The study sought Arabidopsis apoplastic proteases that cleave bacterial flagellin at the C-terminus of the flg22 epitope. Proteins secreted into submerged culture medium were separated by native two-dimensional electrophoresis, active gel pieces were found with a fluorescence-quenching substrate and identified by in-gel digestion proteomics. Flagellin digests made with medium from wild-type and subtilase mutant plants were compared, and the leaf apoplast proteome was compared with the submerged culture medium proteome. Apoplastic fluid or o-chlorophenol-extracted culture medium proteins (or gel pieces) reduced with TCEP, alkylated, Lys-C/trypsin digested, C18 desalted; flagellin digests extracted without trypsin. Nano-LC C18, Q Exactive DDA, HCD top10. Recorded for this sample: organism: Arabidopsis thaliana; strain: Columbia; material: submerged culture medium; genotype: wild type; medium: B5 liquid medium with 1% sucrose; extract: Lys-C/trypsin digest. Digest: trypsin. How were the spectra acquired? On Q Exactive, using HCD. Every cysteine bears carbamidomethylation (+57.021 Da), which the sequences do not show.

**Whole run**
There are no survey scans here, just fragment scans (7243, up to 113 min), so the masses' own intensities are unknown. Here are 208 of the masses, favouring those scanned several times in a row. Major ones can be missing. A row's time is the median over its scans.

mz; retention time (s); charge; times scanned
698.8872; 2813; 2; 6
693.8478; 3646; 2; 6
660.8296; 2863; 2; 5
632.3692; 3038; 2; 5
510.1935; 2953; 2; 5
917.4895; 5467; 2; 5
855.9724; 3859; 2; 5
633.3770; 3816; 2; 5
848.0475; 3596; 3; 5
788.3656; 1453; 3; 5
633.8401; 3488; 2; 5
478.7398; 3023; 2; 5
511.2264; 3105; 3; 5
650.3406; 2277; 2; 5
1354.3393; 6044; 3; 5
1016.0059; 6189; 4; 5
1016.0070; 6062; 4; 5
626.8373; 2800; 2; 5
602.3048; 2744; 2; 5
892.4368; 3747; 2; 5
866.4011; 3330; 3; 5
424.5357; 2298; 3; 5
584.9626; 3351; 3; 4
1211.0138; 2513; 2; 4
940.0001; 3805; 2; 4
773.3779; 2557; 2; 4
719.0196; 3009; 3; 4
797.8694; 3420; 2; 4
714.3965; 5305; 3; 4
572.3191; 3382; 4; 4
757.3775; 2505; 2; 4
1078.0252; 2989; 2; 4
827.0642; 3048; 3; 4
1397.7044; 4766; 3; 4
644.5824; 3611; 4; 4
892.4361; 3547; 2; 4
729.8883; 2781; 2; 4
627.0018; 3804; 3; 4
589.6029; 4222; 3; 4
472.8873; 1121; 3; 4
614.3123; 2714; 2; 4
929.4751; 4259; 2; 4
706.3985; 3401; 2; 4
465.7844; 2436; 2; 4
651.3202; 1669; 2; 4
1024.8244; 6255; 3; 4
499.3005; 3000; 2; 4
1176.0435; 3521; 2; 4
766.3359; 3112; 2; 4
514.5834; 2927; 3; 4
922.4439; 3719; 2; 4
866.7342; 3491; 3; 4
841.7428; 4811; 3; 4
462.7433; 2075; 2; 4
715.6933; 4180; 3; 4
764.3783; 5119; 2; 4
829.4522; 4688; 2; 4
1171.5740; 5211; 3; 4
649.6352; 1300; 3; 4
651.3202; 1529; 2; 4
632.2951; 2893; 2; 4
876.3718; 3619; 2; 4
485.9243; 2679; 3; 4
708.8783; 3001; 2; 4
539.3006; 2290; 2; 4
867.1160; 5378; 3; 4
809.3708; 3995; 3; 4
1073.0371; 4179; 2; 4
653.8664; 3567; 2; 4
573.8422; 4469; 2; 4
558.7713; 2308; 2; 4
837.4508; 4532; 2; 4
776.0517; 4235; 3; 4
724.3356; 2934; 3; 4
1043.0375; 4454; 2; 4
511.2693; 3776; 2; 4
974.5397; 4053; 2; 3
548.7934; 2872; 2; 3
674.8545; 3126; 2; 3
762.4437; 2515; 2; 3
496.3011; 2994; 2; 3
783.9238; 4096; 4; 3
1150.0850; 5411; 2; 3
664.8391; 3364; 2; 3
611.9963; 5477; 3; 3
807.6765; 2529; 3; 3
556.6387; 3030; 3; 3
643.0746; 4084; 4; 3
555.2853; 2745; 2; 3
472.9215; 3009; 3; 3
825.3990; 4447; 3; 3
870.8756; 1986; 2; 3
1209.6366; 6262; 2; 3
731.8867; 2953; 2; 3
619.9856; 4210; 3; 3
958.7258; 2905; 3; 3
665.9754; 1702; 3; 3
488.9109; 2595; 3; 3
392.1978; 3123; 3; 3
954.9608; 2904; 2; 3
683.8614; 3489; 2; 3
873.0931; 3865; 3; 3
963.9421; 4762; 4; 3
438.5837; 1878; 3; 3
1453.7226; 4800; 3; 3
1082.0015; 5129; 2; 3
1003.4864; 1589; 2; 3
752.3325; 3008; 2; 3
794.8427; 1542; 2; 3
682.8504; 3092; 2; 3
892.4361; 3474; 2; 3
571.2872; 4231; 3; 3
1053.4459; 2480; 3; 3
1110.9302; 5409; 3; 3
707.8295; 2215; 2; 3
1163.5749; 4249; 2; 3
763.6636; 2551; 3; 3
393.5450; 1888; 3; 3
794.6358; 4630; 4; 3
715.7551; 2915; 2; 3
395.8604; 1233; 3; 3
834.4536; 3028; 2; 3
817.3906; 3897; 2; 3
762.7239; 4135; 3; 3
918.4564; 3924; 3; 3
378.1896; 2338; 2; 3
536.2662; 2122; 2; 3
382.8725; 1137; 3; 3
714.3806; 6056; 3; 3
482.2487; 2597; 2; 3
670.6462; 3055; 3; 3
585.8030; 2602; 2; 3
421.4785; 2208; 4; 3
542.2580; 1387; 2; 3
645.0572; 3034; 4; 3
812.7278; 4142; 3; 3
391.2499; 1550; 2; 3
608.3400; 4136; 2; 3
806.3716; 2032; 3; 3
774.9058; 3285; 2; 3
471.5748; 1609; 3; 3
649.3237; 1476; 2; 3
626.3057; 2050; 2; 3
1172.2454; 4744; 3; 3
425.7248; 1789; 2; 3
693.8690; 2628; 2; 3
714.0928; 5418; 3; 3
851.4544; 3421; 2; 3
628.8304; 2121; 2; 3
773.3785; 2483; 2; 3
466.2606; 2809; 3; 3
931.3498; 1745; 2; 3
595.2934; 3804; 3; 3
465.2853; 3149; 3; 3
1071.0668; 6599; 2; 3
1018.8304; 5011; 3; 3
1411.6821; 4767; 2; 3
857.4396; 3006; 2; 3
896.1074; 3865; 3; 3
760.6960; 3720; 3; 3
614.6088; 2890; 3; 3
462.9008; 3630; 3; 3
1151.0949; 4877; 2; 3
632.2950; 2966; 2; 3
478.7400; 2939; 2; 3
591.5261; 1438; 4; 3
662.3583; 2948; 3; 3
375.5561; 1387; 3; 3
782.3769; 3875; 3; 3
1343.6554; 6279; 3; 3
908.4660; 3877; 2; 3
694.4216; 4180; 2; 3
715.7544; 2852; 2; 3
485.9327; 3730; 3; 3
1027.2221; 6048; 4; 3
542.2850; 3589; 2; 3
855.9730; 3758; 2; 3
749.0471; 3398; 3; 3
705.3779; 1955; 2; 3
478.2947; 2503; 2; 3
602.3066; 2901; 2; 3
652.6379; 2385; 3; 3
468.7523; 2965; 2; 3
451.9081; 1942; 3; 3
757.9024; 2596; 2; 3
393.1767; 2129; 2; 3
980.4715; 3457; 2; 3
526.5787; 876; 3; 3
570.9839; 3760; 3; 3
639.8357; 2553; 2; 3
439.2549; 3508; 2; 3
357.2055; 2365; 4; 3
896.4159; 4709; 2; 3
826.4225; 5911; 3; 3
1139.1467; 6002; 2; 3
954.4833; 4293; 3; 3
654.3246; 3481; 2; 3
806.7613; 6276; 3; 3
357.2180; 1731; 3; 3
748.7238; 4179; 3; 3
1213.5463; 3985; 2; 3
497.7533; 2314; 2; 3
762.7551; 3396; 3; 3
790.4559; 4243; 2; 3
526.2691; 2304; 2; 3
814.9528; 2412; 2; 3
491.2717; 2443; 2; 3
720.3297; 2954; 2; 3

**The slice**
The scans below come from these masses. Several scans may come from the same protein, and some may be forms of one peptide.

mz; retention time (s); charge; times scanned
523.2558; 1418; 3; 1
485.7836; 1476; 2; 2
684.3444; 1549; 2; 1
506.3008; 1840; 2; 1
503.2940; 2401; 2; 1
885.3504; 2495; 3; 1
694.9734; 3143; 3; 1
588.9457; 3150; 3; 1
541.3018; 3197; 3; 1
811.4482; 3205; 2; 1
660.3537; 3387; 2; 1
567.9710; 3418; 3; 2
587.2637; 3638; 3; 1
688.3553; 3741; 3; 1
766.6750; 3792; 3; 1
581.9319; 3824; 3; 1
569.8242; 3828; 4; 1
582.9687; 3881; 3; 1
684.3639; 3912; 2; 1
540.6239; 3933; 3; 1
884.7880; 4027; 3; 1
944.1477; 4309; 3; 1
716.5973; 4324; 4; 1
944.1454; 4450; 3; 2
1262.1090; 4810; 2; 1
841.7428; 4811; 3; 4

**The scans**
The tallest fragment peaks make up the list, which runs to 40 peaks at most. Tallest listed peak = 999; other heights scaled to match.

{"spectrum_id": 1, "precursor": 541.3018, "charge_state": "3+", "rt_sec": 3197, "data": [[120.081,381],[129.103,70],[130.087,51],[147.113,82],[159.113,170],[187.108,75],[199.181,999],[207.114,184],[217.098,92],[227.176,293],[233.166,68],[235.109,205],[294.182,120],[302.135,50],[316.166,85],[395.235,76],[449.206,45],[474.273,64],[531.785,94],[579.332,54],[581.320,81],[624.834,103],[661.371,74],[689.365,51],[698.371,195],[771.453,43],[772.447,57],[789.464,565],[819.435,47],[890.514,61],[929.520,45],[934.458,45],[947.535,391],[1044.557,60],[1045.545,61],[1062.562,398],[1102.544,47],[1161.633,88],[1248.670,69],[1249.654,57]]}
Proposed sequence: IIFSVDGTPIREFK
ID confidence: 99%
Labelled peaks: imm F 120.081 | y(1)-H2O 129.103 | y(1)-NH3 130.087 | y(1) 147.113 | internal SV-CO 159.113 | internal SV 187.108 | a(2) 199.181 | internal FS-CO 207.114 | internal FS-H2O 217.098 | b(2) 227.176 | internal FS 235.109 | y(2) 294.182 | internal SVD 302.135 | y(6)++ 395.235 | internal FSVD 449.206 | y(8)++ 474.273 | y(9)++ 531.785 | y(4) 579.332 | y(10)++ 581.320 | y(11)++ 624.834 | y(12)-H2O++ 689.365 | y(12)++ 698.371 | y(6)-H2O 771.453 | y(6)-NH3 772.447 | y(6) 789.464 | y(7) 890.514 | y(8)-H2O 929.520 | y(8) 947.535 | y(9)-H2O 1044.557 | y(9)-NH3 1045.545 | y(9) 1062.562 | y(10) 1161.633 | y(11) 1248.670

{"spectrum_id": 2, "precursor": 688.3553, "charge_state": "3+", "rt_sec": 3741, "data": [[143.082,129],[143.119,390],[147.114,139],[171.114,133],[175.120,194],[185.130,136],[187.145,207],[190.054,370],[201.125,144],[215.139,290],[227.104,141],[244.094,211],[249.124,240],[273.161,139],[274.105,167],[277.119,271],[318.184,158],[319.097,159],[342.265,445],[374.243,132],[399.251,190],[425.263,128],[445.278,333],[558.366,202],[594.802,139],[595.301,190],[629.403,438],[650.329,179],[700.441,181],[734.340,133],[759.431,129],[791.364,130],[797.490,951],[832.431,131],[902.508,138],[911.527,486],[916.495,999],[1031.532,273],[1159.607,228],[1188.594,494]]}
Proposed sequence: GLFESDAALTM[Oxidation]NPAALAQVK
ID confidence: 99%
Labelled peaks: a(2) 143.119 | y(1) 147.114 | b(2) 171.114 | internal SDA 274.105 | b(3) 318.184 | y(3) 374.243 | y(8)++ 399.251 | y(4) 445.278 | y(5) 558.366 | y(6) 629.403 | y(7) 700.441 | b(8) 791.364 | y(8) 797.490

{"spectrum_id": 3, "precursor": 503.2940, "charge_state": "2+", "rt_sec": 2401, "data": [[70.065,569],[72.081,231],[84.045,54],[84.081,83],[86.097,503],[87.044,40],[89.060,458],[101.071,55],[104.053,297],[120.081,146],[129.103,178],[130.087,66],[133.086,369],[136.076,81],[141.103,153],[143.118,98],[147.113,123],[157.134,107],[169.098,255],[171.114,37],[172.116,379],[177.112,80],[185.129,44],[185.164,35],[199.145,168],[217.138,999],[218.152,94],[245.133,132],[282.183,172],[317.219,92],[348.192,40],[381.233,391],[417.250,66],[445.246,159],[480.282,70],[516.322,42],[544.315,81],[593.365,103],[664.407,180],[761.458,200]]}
Proposed sequence: MLPALYVAK
ID confidence: 99%
Labelled peaks: imm P 70.065 | imm V 72.081 | imm K-NH3 84.081 | imm L/I 86.097 | imm M 104.053 | y(1)-H2O 129.103 | y(1)-NH3 130.087 | imm Y 136.076 | internal PA-CO 141.103 | internal VA-CO 143.118 | y(1) 147.113 | internal AL-CO 157.134 | internal PA 169.098 | internal VA 171.114 | internal AL 185.129 | a(2) 217.138 | y(2) 218.152 | b(2) 245.133 | internal LPA 282.183 | y(3) 317.219 | internal ALY 348.192 | y(7)++ 381.233 | internal PALY 445.246 | y(4) 480.282 | internal PALYV 544.315 | y(5) 593.365 | y(6) 664.407 | y(7) 761.458

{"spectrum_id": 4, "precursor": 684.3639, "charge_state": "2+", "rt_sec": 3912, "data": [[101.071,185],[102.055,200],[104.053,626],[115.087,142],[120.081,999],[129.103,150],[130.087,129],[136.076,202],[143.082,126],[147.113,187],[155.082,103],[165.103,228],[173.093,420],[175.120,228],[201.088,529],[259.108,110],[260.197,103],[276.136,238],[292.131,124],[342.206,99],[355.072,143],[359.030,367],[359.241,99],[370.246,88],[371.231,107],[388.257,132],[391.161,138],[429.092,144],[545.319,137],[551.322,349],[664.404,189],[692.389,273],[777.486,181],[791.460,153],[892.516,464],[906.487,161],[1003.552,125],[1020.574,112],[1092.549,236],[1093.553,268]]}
Proposed sequence: AEFQDLLYQIK
ID confidence: 99%
Labelled peaks: imm Q 101.071 | imm E 102.055 | imm F 120.081 | y(1)-H2O 129.103 | y(1)-NH3 130.087 | imm Y 136.076 | y(1) 147.113 | a(2) 173.093 | b(2) 201.088 | y(2) 260.197 | internal FQ 276.136 | internal YQ 292.131 | internal DLL 342.206 | y(3)-H2O 370.246 | y(3)-NH3 371.231 | y(3) 388.257 | internal FQD 391.161 | y(4) 551.322 | y(5) 664.404 | y(6) 777.486 | y(7) 892.516 | y(8)-NH3 1003.552 | y(8) 1020.574
Probable co-eluting peptide: AAMGEDVFWAIR [z=2] - b(2) 143.082 | y(1) 175.120 | y(3) 359.241 | y(4) 545.319 | y(5) 692.389 | y(6) 791.460 | y(7) 906.487 | y(9) 1092.549

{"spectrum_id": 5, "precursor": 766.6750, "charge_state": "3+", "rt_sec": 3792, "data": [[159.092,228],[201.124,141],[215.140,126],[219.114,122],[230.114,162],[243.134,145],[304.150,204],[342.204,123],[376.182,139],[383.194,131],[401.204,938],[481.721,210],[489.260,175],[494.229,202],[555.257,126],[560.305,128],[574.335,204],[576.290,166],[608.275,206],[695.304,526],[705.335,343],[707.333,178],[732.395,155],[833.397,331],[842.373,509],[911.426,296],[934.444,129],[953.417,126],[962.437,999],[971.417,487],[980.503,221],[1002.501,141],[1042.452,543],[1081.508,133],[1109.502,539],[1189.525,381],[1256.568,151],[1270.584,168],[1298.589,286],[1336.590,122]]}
Proposed sequence: RFAGGSEQEFFAEFSNSMEK
ID confidence: 99%
Labelled peaks: internal FA 219.114 | b(9)++ 481.721 | b(5) 489.260 | y(4) 494.229 | b(10)++ 555.257 | b(6) 576.290 | y(5) 608.275 | y(6) 695.304 | b(7) 705.335 | b(8) 833.397 | y(7) 842.373 | a(9) 934.444 | b(9) 962.437 | y(8) 971.417 | y(9) 1042.452 | a(10) 1081.508 | b(10) 1109.502 | y(10) 1189.525 | b(11) 1256.568 | y(11) 1336.590
Probable co-eluting peptide: TQQSNGTLSLDTATFTAALNDK [z=3] - b(2) 230.114 | y(3) 376.182 | y(5) 560.305 | y(7) 732.395 | y(9) 980.503

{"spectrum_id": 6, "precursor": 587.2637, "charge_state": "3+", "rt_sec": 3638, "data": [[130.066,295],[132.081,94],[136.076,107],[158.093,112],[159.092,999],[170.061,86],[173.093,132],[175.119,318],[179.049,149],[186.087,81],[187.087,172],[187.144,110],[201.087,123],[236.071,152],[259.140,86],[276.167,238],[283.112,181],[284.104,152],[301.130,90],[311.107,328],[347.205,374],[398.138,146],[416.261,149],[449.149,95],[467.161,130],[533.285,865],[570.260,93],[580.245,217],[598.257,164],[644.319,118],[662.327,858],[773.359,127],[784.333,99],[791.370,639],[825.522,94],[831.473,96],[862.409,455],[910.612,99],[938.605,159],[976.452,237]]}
Proposed sequence: M[Oxidation]YSSLWNAEEWATR
ID confidence: 99%
Labelled peaks: imm Y 136.076 | y(1)-NH3 158.093 | imm W 159.092 | internal AT 173.093 | y(1) 175.119 | internal NA 186.087 | internal AE 201.087 | y(2)-NH3 259.140 | y(2) 276.167 | a(2) 283.112 | internal WN 301.130 | b(2) 311.107 | y(3) 347.205 | b(3) 398.138 | b(4)-H2O 467.161 | y(4) 533.285 | a(5) 570.260 | b(5)-H2O 580.245 | b(5) 598.257 | y(5)-H2O 644.319 | y(5) 662.327 | y(6)-H2O 773.359 | b(6) 784.333 | y(6) 791.370 | y(7) 862.409 | y(8) 976.452

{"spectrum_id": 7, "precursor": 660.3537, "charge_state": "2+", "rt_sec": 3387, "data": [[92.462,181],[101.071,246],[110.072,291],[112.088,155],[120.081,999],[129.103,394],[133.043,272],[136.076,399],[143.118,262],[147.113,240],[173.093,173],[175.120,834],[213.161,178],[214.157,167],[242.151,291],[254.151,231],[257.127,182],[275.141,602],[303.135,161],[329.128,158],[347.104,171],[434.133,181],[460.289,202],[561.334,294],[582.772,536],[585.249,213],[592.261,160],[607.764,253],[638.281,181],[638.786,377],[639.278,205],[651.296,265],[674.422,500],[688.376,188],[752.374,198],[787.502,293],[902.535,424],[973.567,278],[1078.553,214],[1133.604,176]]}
Proposed sequence: VSCADIITLATR
ID confidence: 99%
Labelled peaks: imm R-NH3 112.088 | imm C(cam) 133.043 | y(1) 175.120 | b(3)-H2O 329.128 | internal CAD 347.104 | internal SCAD 434.133 | y(4) 460.289 | y(5) 561.334 | y(6) 674.422 | y(7) 787.502 | y(8) 902.535 | y(9) 973.567 | y(10) 1133.604

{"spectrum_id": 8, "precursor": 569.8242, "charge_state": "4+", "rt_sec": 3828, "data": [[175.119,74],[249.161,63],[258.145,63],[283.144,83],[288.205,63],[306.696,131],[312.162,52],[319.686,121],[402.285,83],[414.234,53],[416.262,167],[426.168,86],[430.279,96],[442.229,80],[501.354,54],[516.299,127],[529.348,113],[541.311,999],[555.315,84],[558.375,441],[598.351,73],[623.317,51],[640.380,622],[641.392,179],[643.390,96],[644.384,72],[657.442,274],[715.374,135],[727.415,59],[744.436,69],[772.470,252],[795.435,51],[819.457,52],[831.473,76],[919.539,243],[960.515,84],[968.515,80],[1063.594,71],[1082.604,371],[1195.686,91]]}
Proposed sequence: GIRVDVPSSGLIYFDVGVVRK
ID confidence: 99%
Labelled peaks: internal SGL 258.145 | y(3) 402.285 | internal YFD 426.168 | internal PSSGL 442.229 | y(4) 501.354 | b(5) 541.311 | internal PSSGLI 555.315 | y(5) 558.375 | y(10)++ 598.351 | b(6) 640.380 | y(6) 657.442 | y(7) 772.470 | y(8) 919.539 | b(10) 968.515 | b(11)-H2O 1063.594 | y(9) 1082.604 | y(10) 1195.686

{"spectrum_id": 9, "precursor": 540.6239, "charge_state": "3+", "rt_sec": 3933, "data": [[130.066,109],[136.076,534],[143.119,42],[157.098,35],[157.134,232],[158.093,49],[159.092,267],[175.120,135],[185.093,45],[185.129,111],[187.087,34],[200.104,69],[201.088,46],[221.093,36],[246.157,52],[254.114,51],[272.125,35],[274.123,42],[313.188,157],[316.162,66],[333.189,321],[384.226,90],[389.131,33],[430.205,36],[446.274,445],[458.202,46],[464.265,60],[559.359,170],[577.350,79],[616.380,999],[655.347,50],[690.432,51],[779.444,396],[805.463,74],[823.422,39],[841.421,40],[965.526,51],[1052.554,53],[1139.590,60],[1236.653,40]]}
Proposed sequence: ALQAPSSWYGLISAR
ID confidence: 99%
Labelled peaks: imm Y 136.076 | internal PS-CO 157.098 | a(2) 157.134 | y(1)-NH3 158.093 | imm W 159.092 | y(1) 175.120 | internal PS 185.093 | b(2) 185.129 | internal QA 200.104 | internal YG 221.093 | y(2) 246.157 | internal PSS-H2O 254.114 | internal PSS 272.125 | b(3) 313.188 | y(3)-NH3 316.162 | y(3) 333.189 | b(4) 384.226 | y(4) 446.274 | internal PSSW 458.202 | y(5) 559.359 | y(6) 616.380 | b(7) 655.347 | y(7) 779.444 | b(8) 841.421 | y(8) 965.526 | y(9) 1052.554 | y(10) 1139.590 | y(11) 1236.653

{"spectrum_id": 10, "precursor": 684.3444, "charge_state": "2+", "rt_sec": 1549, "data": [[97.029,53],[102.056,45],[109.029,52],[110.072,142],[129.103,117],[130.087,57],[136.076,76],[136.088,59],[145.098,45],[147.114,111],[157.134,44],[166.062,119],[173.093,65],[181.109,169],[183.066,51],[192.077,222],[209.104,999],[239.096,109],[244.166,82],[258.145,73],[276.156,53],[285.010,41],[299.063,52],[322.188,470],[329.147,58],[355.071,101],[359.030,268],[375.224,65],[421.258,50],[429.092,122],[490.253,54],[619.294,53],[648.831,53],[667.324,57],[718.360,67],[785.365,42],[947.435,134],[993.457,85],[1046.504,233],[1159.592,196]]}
Proposed sequence: AHLVNDVEDVEK
ID confidence: 99%
Labelled peaks: imm E 102.056 | imm H 110.072 | y(1)-H2O 129.103 | y(1)-NH3 130.087 | y(1) 147.114 | a(2) 181.109 | b(2) 209.104 | y(2)-H2O 258.145 | y(2) 276.156 | b(3) 322.188 | internal VND 329.147 | y(3) 375.224 | b(4) 421.258 | y(4) 490.253 | y(5) 619.294 | y(11)++ 648.831 | y(6) 718.360 | y(8) 947.435 | b(9) 993.457 | y(9) 1046.504 | y(10) 1159.592

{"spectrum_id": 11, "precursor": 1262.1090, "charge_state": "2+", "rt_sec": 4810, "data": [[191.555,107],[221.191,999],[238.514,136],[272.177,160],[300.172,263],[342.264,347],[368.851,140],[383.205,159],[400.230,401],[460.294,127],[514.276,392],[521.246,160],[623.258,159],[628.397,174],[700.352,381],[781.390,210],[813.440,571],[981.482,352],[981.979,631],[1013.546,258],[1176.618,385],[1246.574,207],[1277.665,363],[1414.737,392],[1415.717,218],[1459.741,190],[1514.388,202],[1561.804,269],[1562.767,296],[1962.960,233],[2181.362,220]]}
Proposed sequence: LWFDPTSDFHTYSILWNPQR
ID confidence: 99%
Labelled peaks: a(2) 272.177 | b(2) 300.172 | y(3)-NH3 383.205 | y(3) 400.230 | y(4) 514.276 | y(5) 700.352 | y(12)++ 781.390 | y(6) 813.440 | y(16)++ 981.482 | y(16)++ 13C 981.979 | y(8) 1013.546 | y(9) 1176.618 | b(10) 1246.574 | y(10) 1277.665 | y(11) 1414.737 | y(12) 1561.804

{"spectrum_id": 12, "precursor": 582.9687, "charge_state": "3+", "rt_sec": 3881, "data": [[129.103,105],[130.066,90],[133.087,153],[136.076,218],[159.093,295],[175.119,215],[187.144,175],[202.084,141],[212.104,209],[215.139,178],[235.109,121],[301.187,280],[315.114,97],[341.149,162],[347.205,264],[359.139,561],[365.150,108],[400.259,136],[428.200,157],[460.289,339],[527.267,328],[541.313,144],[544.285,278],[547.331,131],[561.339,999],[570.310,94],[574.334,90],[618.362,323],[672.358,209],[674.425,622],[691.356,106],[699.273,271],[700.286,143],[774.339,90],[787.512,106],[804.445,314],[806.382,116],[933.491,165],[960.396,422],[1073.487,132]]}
Relative to scan 7, this peptide measures about 427.19 Da heavier. The peaks in common include scan 7's y(1), y(4), y(5), y(6) and y(7).
Proposed sequence: CPGIVSCADIITLATR
ID confidence: 99%
Labelled peaks: y(1) 175.119 | internal IT-CO 187.144 | internal IT 215.139 | b(3) 315.114 | y(3) 347.205 | b(4) 428.200 | y(4) 460.289 | b(5) 527.267 | y(5) 561.339 | y(6) 674.425 | b(7) 774.339 | y(7) 787.512 | b(9) 960.396 | b(10) 1073.487

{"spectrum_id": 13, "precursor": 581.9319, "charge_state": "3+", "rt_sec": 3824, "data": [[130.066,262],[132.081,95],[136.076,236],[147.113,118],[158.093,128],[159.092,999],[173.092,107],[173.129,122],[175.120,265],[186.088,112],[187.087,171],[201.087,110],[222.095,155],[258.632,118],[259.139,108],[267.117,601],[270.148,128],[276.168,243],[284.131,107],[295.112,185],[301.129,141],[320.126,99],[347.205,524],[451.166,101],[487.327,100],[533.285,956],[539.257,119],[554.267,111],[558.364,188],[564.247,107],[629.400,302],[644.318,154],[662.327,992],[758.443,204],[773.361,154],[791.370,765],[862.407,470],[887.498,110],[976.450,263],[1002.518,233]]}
Relative to scan 6, the neutral mass is about 16.00 Da lighter. Shared peaks include scan 6's y(1), y(2), y(3), y(4), y(5), y(6), y(7) and y(8). Moved by the same mass: that scan's b(2) to 295.112.
Proposed sequence: MYSSLWNAEEWATR
ID confidence: 99%
Labelled peaks: imm Y 136.076 | y(1)-NH3 158.093 | imm W 159.092 | internal AT 173.092 | y(1) 175.120 | internal NA 186.088 | internal AE 201.087 | y(4)-NH3++ 258.632 | y(2)-NH3 259.139 | a(2) 267.117 | y(2) 276.168 | b(2) 295.112 | internal WN 301.129 | y(3) 347.205 | b(4)-H2O 451.166 | y(4) 533.285 | b(5)-H2O 564.247 | y(5)-H2O 644.318 | y(5) 662.327 | y(6)-H2O 773.361 | y(6) 791.370 | y(7) 862.407 | y(8) 976.450

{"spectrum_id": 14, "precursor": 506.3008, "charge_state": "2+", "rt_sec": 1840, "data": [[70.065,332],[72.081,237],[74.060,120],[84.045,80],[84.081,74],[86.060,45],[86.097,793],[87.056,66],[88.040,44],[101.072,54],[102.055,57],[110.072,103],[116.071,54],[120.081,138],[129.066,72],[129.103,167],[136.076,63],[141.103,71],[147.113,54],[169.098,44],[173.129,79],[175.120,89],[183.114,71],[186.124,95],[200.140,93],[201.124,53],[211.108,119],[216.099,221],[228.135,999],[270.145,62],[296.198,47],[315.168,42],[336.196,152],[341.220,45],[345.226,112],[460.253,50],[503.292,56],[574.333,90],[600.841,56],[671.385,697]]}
Proposed sequence: LNIPAGTAVR
ID confidence: 99%
Labelled peaks: imm P 70.065 | imm V 72.081 | imm T 74.060 | imm L/I 86.097 | imm N 87.056 | internal AG-CO 101.072 | internal AG 129.066 | internal PA-CO 141.103 | internal PA 169.098 | y(1) 175.120 | a(2) 200.140 | b(2)-NH3 211.108 | b(2) 228.135 | y(7)++ 336.196 | b(3) 341.220 | y(3) 345.226 | y(5) 503.292 | y(6) 574.333 | y(7) 671.385

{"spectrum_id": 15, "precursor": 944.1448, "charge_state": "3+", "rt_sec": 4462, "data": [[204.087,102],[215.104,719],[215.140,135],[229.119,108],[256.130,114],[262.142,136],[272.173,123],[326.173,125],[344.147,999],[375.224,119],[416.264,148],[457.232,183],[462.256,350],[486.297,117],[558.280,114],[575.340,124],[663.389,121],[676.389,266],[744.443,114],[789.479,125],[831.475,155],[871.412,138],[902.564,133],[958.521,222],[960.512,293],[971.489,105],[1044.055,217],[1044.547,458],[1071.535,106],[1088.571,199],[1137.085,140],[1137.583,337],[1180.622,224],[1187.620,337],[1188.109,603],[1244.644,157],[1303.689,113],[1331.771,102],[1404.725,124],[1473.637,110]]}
Proposed sequence: DVEITWGDGRGQITNNGDLLTLSLDK
ID confidence: 90%
Labelled peaks: b(2) 215.104 | internal IT 215.140 | internal VE 229.119 | y(2) 262.142 | b(3) 344.147 | y(3) 375.224 | b(4) 457.232 | y(4) 462.256 | b(5) 558.280 | y(5) 575.340 | y(6) 676.389 | y(7) 789.479 | y(8) 902.564 | y(20)++ 1044.055 | y(21)++ 1137.085 | y(21)++ 13C 1137.583 | y(22)++ 1187.620

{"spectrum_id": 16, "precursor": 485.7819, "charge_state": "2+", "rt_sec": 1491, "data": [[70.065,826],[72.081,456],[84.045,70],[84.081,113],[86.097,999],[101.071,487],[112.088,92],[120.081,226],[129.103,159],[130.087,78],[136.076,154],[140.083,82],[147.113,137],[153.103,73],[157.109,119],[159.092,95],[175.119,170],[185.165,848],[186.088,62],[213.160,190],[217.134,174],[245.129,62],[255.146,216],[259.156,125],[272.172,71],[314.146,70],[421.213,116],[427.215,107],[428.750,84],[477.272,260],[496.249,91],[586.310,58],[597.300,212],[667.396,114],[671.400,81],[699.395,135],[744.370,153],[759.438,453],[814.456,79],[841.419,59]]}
Proposed sequence: RFPQGLPR
ID confidence: 99%
Labelled peaks: imm P 70.065 | imm Q-NH3 84.045 | imm L/I 86.097 | imm Q 101.071 | imm R-NH3 112.088 | imm F 120.081 | y(1)-H2O 157.109 | y(1) 175.119 | y(2)-NH3 255.146 | y(2) 272.172 | p-NH3++ 477.272 | b(5) 586.310 | a(6) 671.400 | b(6) 699.395 | y(7) 814.456

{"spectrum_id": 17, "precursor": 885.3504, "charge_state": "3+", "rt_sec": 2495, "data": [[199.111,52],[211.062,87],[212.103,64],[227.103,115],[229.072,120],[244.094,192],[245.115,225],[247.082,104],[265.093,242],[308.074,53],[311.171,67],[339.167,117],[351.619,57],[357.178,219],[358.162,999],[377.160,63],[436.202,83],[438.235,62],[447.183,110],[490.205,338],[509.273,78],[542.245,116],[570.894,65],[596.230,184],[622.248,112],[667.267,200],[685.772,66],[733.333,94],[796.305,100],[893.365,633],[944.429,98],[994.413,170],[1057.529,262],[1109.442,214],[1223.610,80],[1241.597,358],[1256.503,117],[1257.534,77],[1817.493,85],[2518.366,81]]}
Proposed sequence: ENLVACSSTCM[Oxidation]EFDTPEACCTR
ID confidence: 90%
Labelled peaks: b(2) 244.094 | b(3)-H2O 339.167 | b(3) 357.178 | y(3) 436.202 | b(4)-H2O 438.235 | y(7)++ 447.183 | b(5)-H2O 509.273 | y(4) 596.230 | y(5) 667.267 | y(6) 796.305 | y(7) 893.365 | b(9)-H2O 944.429 | y(8) 994.413 | y(9) 1109.442 | y(10) 1256.503

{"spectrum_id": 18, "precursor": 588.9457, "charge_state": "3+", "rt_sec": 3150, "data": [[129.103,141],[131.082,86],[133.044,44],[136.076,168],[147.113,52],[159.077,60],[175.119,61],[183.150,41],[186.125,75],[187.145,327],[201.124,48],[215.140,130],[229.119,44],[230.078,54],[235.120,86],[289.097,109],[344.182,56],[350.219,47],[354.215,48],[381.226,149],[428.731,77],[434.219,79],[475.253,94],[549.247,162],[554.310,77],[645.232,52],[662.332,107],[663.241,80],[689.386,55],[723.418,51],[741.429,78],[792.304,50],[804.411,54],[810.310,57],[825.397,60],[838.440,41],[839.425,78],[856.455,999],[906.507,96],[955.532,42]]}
Proposed sequence: SASECQFVPLRLNED
ID confidence: 90%
Labelled peaks: a(2) 131.082 | imm C(cam) 133.044 | b(2) 159.077 | y(7)++ 428.731 | b(6)-H2O 645.232 | b(6) 663.241 | internal PLRLNE 723.418 | b(7)-H2O 792.304 | b(7) 810.310 | y(7)-H2O 838.440 | y(7)-NH3 839.425 | y(7) 856.455 | y(8) 955.532

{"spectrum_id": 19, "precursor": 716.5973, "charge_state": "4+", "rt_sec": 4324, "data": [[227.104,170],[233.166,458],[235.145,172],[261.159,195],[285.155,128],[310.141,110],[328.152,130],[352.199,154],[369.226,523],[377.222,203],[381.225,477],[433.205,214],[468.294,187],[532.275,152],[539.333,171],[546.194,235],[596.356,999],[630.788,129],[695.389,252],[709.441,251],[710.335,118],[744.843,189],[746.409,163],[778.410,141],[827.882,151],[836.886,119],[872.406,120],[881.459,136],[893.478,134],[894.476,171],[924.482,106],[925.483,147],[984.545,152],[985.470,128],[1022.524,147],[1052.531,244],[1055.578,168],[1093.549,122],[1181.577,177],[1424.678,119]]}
Proposed sequence: YVNGIYIAPETFAGWEGNWVSQPHK
ID confidence: 90%
Labelled peaks: a(2) 235.145 | internal NGI 285.155 | internal PET-H2O 310.141 | internal PET 328.152 | y(3) 381.225 | y(6) 695.389 | y(7) 881.459 | b(8) 894.476 | y(17)++ 985.470 | y(9) 1052.531 | y(10) 1181.577 | y(12) 1424.678
Probable co-eluting peptide: FIPSNTFAHYDQVLDTTAMLGAVPPR [z=4] - b(2) 261.159 | y(3) 369.226 | y(4) 468.294 | y(5) 539.333 | y(6) 596.356 | y(7) 709.441

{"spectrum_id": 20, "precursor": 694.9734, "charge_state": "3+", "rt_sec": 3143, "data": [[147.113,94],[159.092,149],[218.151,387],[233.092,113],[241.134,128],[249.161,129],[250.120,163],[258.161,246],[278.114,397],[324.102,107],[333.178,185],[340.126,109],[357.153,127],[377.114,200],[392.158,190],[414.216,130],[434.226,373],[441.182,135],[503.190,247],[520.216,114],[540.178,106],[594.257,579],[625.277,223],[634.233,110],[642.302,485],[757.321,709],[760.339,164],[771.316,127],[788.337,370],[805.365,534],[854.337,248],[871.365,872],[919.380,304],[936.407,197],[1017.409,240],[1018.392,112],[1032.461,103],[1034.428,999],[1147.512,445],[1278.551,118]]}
Proposed sequence: WVQNNYMIYNYCTDAK
ID confidence: 99%
Labelled peaks: y(1) 147.113 | imm W 159.092 | y(2) 218.151 | internal NY-CO 250.120 | a(2) 258.161 | internal NY 278.114 | internal YC 324.102 | y(3) 333.178 | internal QNN 357.153 | internal CTD 377.114 | internal NNY 392.158 | b(3) 414.216 | y(4) 434.226 | internal QNNY 520.216 | internal YCTD 540.178 | y(5) 594.257 | b(5)-NH3 625.277 | b(5) 642.302 | y(6) 757.321 | b(6)-NH3 788.337 | b(6) 805.365 | y(7)-NH3 854.337 | y(7) 871.365 | b(7)-NH3 919.380 | b(7) 936.407 | y(8)-NH3 1017.409 | b(8)-NH3 1032.461 | y(8) 1034.428 | y(9) 1147.512 | y(10) 1278.551

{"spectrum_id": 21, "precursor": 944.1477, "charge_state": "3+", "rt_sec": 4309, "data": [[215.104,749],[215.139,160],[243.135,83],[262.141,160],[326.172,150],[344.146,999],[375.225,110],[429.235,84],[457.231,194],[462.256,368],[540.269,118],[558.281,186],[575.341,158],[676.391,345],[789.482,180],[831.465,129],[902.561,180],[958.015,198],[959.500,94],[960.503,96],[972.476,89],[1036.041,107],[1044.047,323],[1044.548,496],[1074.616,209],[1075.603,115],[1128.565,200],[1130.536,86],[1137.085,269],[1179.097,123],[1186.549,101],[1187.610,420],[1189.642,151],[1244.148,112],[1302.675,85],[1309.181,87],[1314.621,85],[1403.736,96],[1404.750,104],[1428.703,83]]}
The same precursor as scan 15, but 3 min earlier. The peaks in common include scan 15's y(4), y(5), y(6), y(7), y(8), y(20)++, y(21)++ and y(22)++.
Proposed sequence: DVEITWGDGRGQITNNGDLLTLSLDK
ID confidence: 99%
Labelled peaks: b(2) 215.104 | internal IT 215.139 | internal EI 243.135 | y(2) 262.141 | b(3) 344.146 | y(3) 375.225 | a(4) 429.235 | b(4) 457.231 | y(4) 462.256 | b(5)-H2O 540.269 | b(5) 558.281 | y(5) 575.341 | y(6) 676.391 | y(7) 789.482 | y(8) 902.561 | y(18)++ 958.015 | y(20)++ 1044.047 | y(20)++ 13C 1044.548 | y(10) 1074.616 | b(21)++ 1128.565 | y(21)++ 1137.085 | y(22)-NH3++ 1179.097 | b(11) 1186.549 | y(22)++ 1187.610 | y(23)++ 1244.148 | y(12) 1302.675 | b(12) 1314.621 | y(13) 1403.736 | y(13) 13C 1404.750

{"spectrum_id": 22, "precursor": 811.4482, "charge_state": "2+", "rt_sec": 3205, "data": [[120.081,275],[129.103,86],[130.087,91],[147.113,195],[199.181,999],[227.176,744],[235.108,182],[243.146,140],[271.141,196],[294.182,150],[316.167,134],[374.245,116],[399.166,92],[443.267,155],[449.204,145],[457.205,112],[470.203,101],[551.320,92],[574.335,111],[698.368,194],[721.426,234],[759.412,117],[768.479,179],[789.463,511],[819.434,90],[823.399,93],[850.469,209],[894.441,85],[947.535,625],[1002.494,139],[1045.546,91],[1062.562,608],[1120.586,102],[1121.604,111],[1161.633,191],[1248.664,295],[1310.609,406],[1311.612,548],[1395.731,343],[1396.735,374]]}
Same neutral mass as scan 1, at another charge and at about the same time. The peaks in common include that scan's y(1), y(2), y(6), y(8), y(9), y(10), y(11) and y(12)++.
Proposed sequence: IIFSVDGTPIREFK
ID confidence: 99%
Labelled peaks: imm F 120.081 | y(1)-H2O 129.103 | y(1)-NH3 130.087 | y(1) 147.113 | a(2) 199.181 | b(2) 227.176 | internal FS 235.108 | y(2) 294.182 | b(3) 374.245 | b(4)-H2O 443.267 | internal FSVD 449.204 | y(12)++ 698.368 | y(6) 789.463 | y(8) 947.535 | y(9) 1062.562 | y(10) 1161.633 | y(11) 1248.664 | y(12) 1395.731 | y(12) 13C 1396.735

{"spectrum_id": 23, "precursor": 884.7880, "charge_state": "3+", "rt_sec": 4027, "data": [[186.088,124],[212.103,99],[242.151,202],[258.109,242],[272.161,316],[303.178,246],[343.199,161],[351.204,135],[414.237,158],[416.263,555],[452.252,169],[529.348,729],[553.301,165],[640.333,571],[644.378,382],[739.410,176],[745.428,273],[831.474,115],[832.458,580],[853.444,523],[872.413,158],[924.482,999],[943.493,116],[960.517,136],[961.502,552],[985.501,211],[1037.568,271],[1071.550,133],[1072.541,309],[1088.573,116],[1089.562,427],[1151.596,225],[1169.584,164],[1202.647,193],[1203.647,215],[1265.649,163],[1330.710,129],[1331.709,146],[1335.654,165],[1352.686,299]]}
Proposed sequence: TGLAAQDTNLTTISNNLANVSTTGFK
ID confidence: 99%
Labelled peaks: internal AN 186.088 | internal GLA 242.151 | b(3) 272.161 | b(4) 343.199 | y(3) 351.204 | b(5) 414.237 | y(4) 452.252 | y(5) 553.301 | y(6) 640.333 | y(8) 853.444 | b(9) 872.413 | y(9) 924.482 | b(10) 985.501 | y(10) 1037.568 | b(12)-H2O 1169.584 | y(12) 1265.649 | y(13)-NH3 1335.654 | y(13) 1352.686

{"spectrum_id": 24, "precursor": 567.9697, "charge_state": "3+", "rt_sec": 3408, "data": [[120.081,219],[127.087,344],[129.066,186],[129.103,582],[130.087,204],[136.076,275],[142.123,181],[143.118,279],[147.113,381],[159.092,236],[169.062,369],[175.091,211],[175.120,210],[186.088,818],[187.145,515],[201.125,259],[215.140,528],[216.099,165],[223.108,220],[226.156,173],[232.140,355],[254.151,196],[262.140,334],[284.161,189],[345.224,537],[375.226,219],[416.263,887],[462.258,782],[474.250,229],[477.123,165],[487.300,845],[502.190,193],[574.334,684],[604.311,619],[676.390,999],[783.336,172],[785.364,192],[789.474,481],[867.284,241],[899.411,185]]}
Compared with scan 15, the neutral mass is about 1128.53 Da lighter. Shared peaks include scan 15's y(2), y(3), y(4), y(6) and y(7).
Proposed sequence: GQITNNGDLLTLSLDK
ID confidence: 90%
Labelled peaks: y(1)-H2O 129.103 | y(1)-NH3 130.087 | y(1) 147.113 | b(2)-NH3 169.062 | b(2) 186.088 | y(2) 262.140 | y(3) 375.226 | y(4) 462.258 | y(6) 676.390 | b(8)-NH3 783.336 | y(7) 789.474

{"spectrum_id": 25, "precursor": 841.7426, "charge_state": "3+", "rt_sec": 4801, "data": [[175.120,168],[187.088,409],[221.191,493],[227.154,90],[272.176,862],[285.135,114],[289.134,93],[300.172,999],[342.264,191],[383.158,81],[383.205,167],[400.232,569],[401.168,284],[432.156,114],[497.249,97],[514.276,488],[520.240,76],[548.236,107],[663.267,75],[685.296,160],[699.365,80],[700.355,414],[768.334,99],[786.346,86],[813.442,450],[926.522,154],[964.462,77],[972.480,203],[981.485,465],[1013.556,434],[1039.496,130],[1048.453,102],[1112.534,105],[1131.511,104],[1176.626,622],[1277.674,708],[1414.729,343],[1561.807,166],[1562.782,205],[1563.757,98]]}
The same neutral mass as scan 11, in a different charge state and at about the same time. The peaks in common include scan 11's y(5), y(6), y(8), y(9), y(10), y(11), y(12) and y(16)++.
Proposed sequence: LWFDPTSDFHTYSILWNPQR
ID confidence: 99%
Labelled peaks: y(1) 175.120 | a(2) 272.176 | internal FH 285.135 | b(2) 300.172 | y(3)-NH3 383.205 | y(3) 400.232 | internal DPTS 401.168 | y(4)-NH3 497.249 | y(4) 514.276 | internal PTSDF 548.236 | internal PTSDFH 685.296 | y(5) 700.355 | y(6) 813.442 | y(7) 926.522 | y(16)-H2O++ 972.480 | y(16)++ 981.485 | y(8) 1013.556 | y(18)++ 1112.534 | y(9) 1176.626 | y(10) 1277.674 | y(11) 1414.729 | y(12) 1561.807

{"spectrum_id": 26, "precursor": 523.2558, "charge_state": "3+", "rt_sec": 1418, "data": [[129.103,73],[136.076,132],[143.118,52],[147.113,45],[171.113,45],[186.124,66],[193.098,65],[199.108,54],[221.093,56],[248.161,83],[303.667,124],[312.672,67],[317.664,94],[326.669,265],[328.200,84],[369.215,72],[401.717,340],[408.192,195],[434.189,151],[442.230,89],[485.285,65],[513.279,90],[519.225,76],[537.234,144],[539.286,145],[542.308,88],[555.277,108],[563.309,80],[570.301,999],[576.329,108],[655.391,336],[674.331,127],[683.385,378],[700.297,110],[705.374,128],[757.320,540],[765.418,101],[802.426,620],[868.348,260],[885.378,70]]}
Proposed sequence: ERGAVGIQGYECTK
ID confidence: 99%
Labelled peaks: y(1)-H2O 129.103 | imm Y 136.076 | internal AV-CO 143.118 | y(1) 147.113 | internal AV 171.113 | internal GY-CO 193.098 | internal GY 221.093 | y(2) 248.161 | y(3) 408.192 | y(7)-H2O++ 434.189 | a(5) 485.285 | b(5) 513.279 | y(4)-H2O 519.225 | y(4) 537.234 | a(6) 542.308 | b(6) 570.301 | a(7) 655.391 | b(7) 683.385 | y(5) 700.297 | y(6) 757.320 | y(7)-NH3 868.348 | y(7) 885.378

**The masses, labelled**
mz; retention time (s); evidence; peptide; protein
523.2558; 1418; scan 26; ERGAVGIQGYECTK; DUF3757 domain-containing protein (Q88BW6)
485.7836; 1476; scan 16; RFPQGLPR; XTH23
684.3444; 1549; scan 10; AHLVNDVEDVEK; PPA6
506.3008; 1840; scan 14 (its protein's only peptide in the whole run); LNIPAGTAVR; URE (or a close relative) (rests on one peptide)
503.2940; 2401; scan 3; MLPALYVAK; flgG
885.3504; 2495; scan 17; ENLVACSSTCM[Oxidation]EFDTPEACCTR; T9A21.100
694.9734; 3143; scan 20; WVQNNYMIYNYCTDAK; XTH23
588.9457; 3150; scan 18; SASECQFVPLRLNED; DUF3757 domain-containing protein (Q88BW6)
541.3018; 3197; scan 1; IIFSVDGTPIREFK; XTH23
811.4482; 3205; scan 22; IIFSVDGTPIREFK; XTH23
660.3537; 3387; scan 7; VSCADIITLATR; PER39 (or a close relative)
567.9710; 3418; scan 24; GQITNNGDLLTLSLDK; XTH23
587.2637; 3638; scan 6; M[Oxidation]YSSLWNAEEWATR; XTH23
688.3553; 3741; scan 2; GLFESDAALTM[Oxidation]NPAALAQVK; PER39
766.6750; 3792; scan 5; RFAGGSEQEFFAEFSNSMEK; PER39
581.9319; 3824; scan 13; MYSSLWNAEEWATR; XTH23
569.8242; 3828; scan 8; GIRVDVPSSGLIYFDVGVVRK; hypothetical protein (A0A7G2EM64)
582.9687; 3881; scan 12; CPGIVSCADIITLATR; PER39
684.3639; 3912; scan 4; AEFQDLLYQIK; flgG
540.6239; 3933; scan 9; ALQAPSSWYGLISAR; T9A21.100
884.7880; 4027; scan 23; TGLAAQDTNLTTISNNLANVSTTGFK; flgG
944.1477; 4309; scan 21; DVEITWGDGRGQITNNGDLLTLSLDK; XTH23
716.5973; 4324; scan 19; YVNGIYIAPETFAGWEGNWVSQPHK; DUF3757 domain-containing protein (Q88BW6)
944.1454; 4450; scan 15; DVEITWGDGRGQITNNGDLLTLSLDK; XTH23
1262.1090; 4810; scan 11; LWFDPTSDFHTYSILWNPQR; XTH23
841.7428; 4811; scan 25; LWFDPTSDFHTYSILWNPQR; XTH23

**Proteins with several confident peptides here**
- Scans 1, 6, 11, 13, 15, 16, 20, 21, 22, 24 and 25: 7 peptides of Probable xyloglucan endotransglucosylase/hydrolase protein 23 (XTH23, Q38910, Arabidopsis thaliana). These scans cover residues 29-54, 134-167, 184-197 and 258-281 of its 286 residues.
- Scans 2, 5, 7 and 12: 4 peptides of Peroxidase 39 (PER39, Q9SUT2, Arabidopsis thaliana). These scans cover residues 114-129 and 265-304 of its 326 residues. 1 of the peptides could also come from a close relative.
- Scans 3, 4 and 23: 3 peptides of Flagellar basal-body rod protein FlgG (flgG, Q884Z6, Pseudomonas syringae). These scans cover residues 1-35 and 39-49 of its 262 residues.
- Scans 9 and 17: 2 peptides of Receptor serine/threonine kinase-like protein (T9A21.100, O49728, Arabidopsis thaliana). These scans cover residues 49-63 and 153-174 of its 687 residues.
- Scans 18, 19 and 26: 3 peptides of DUF3757 domain-containing protein (PSPTO_5633, Q88BW6, Pseudomonas syringae). These scans cover residues 38-62 and 129-157 of its 157 residues.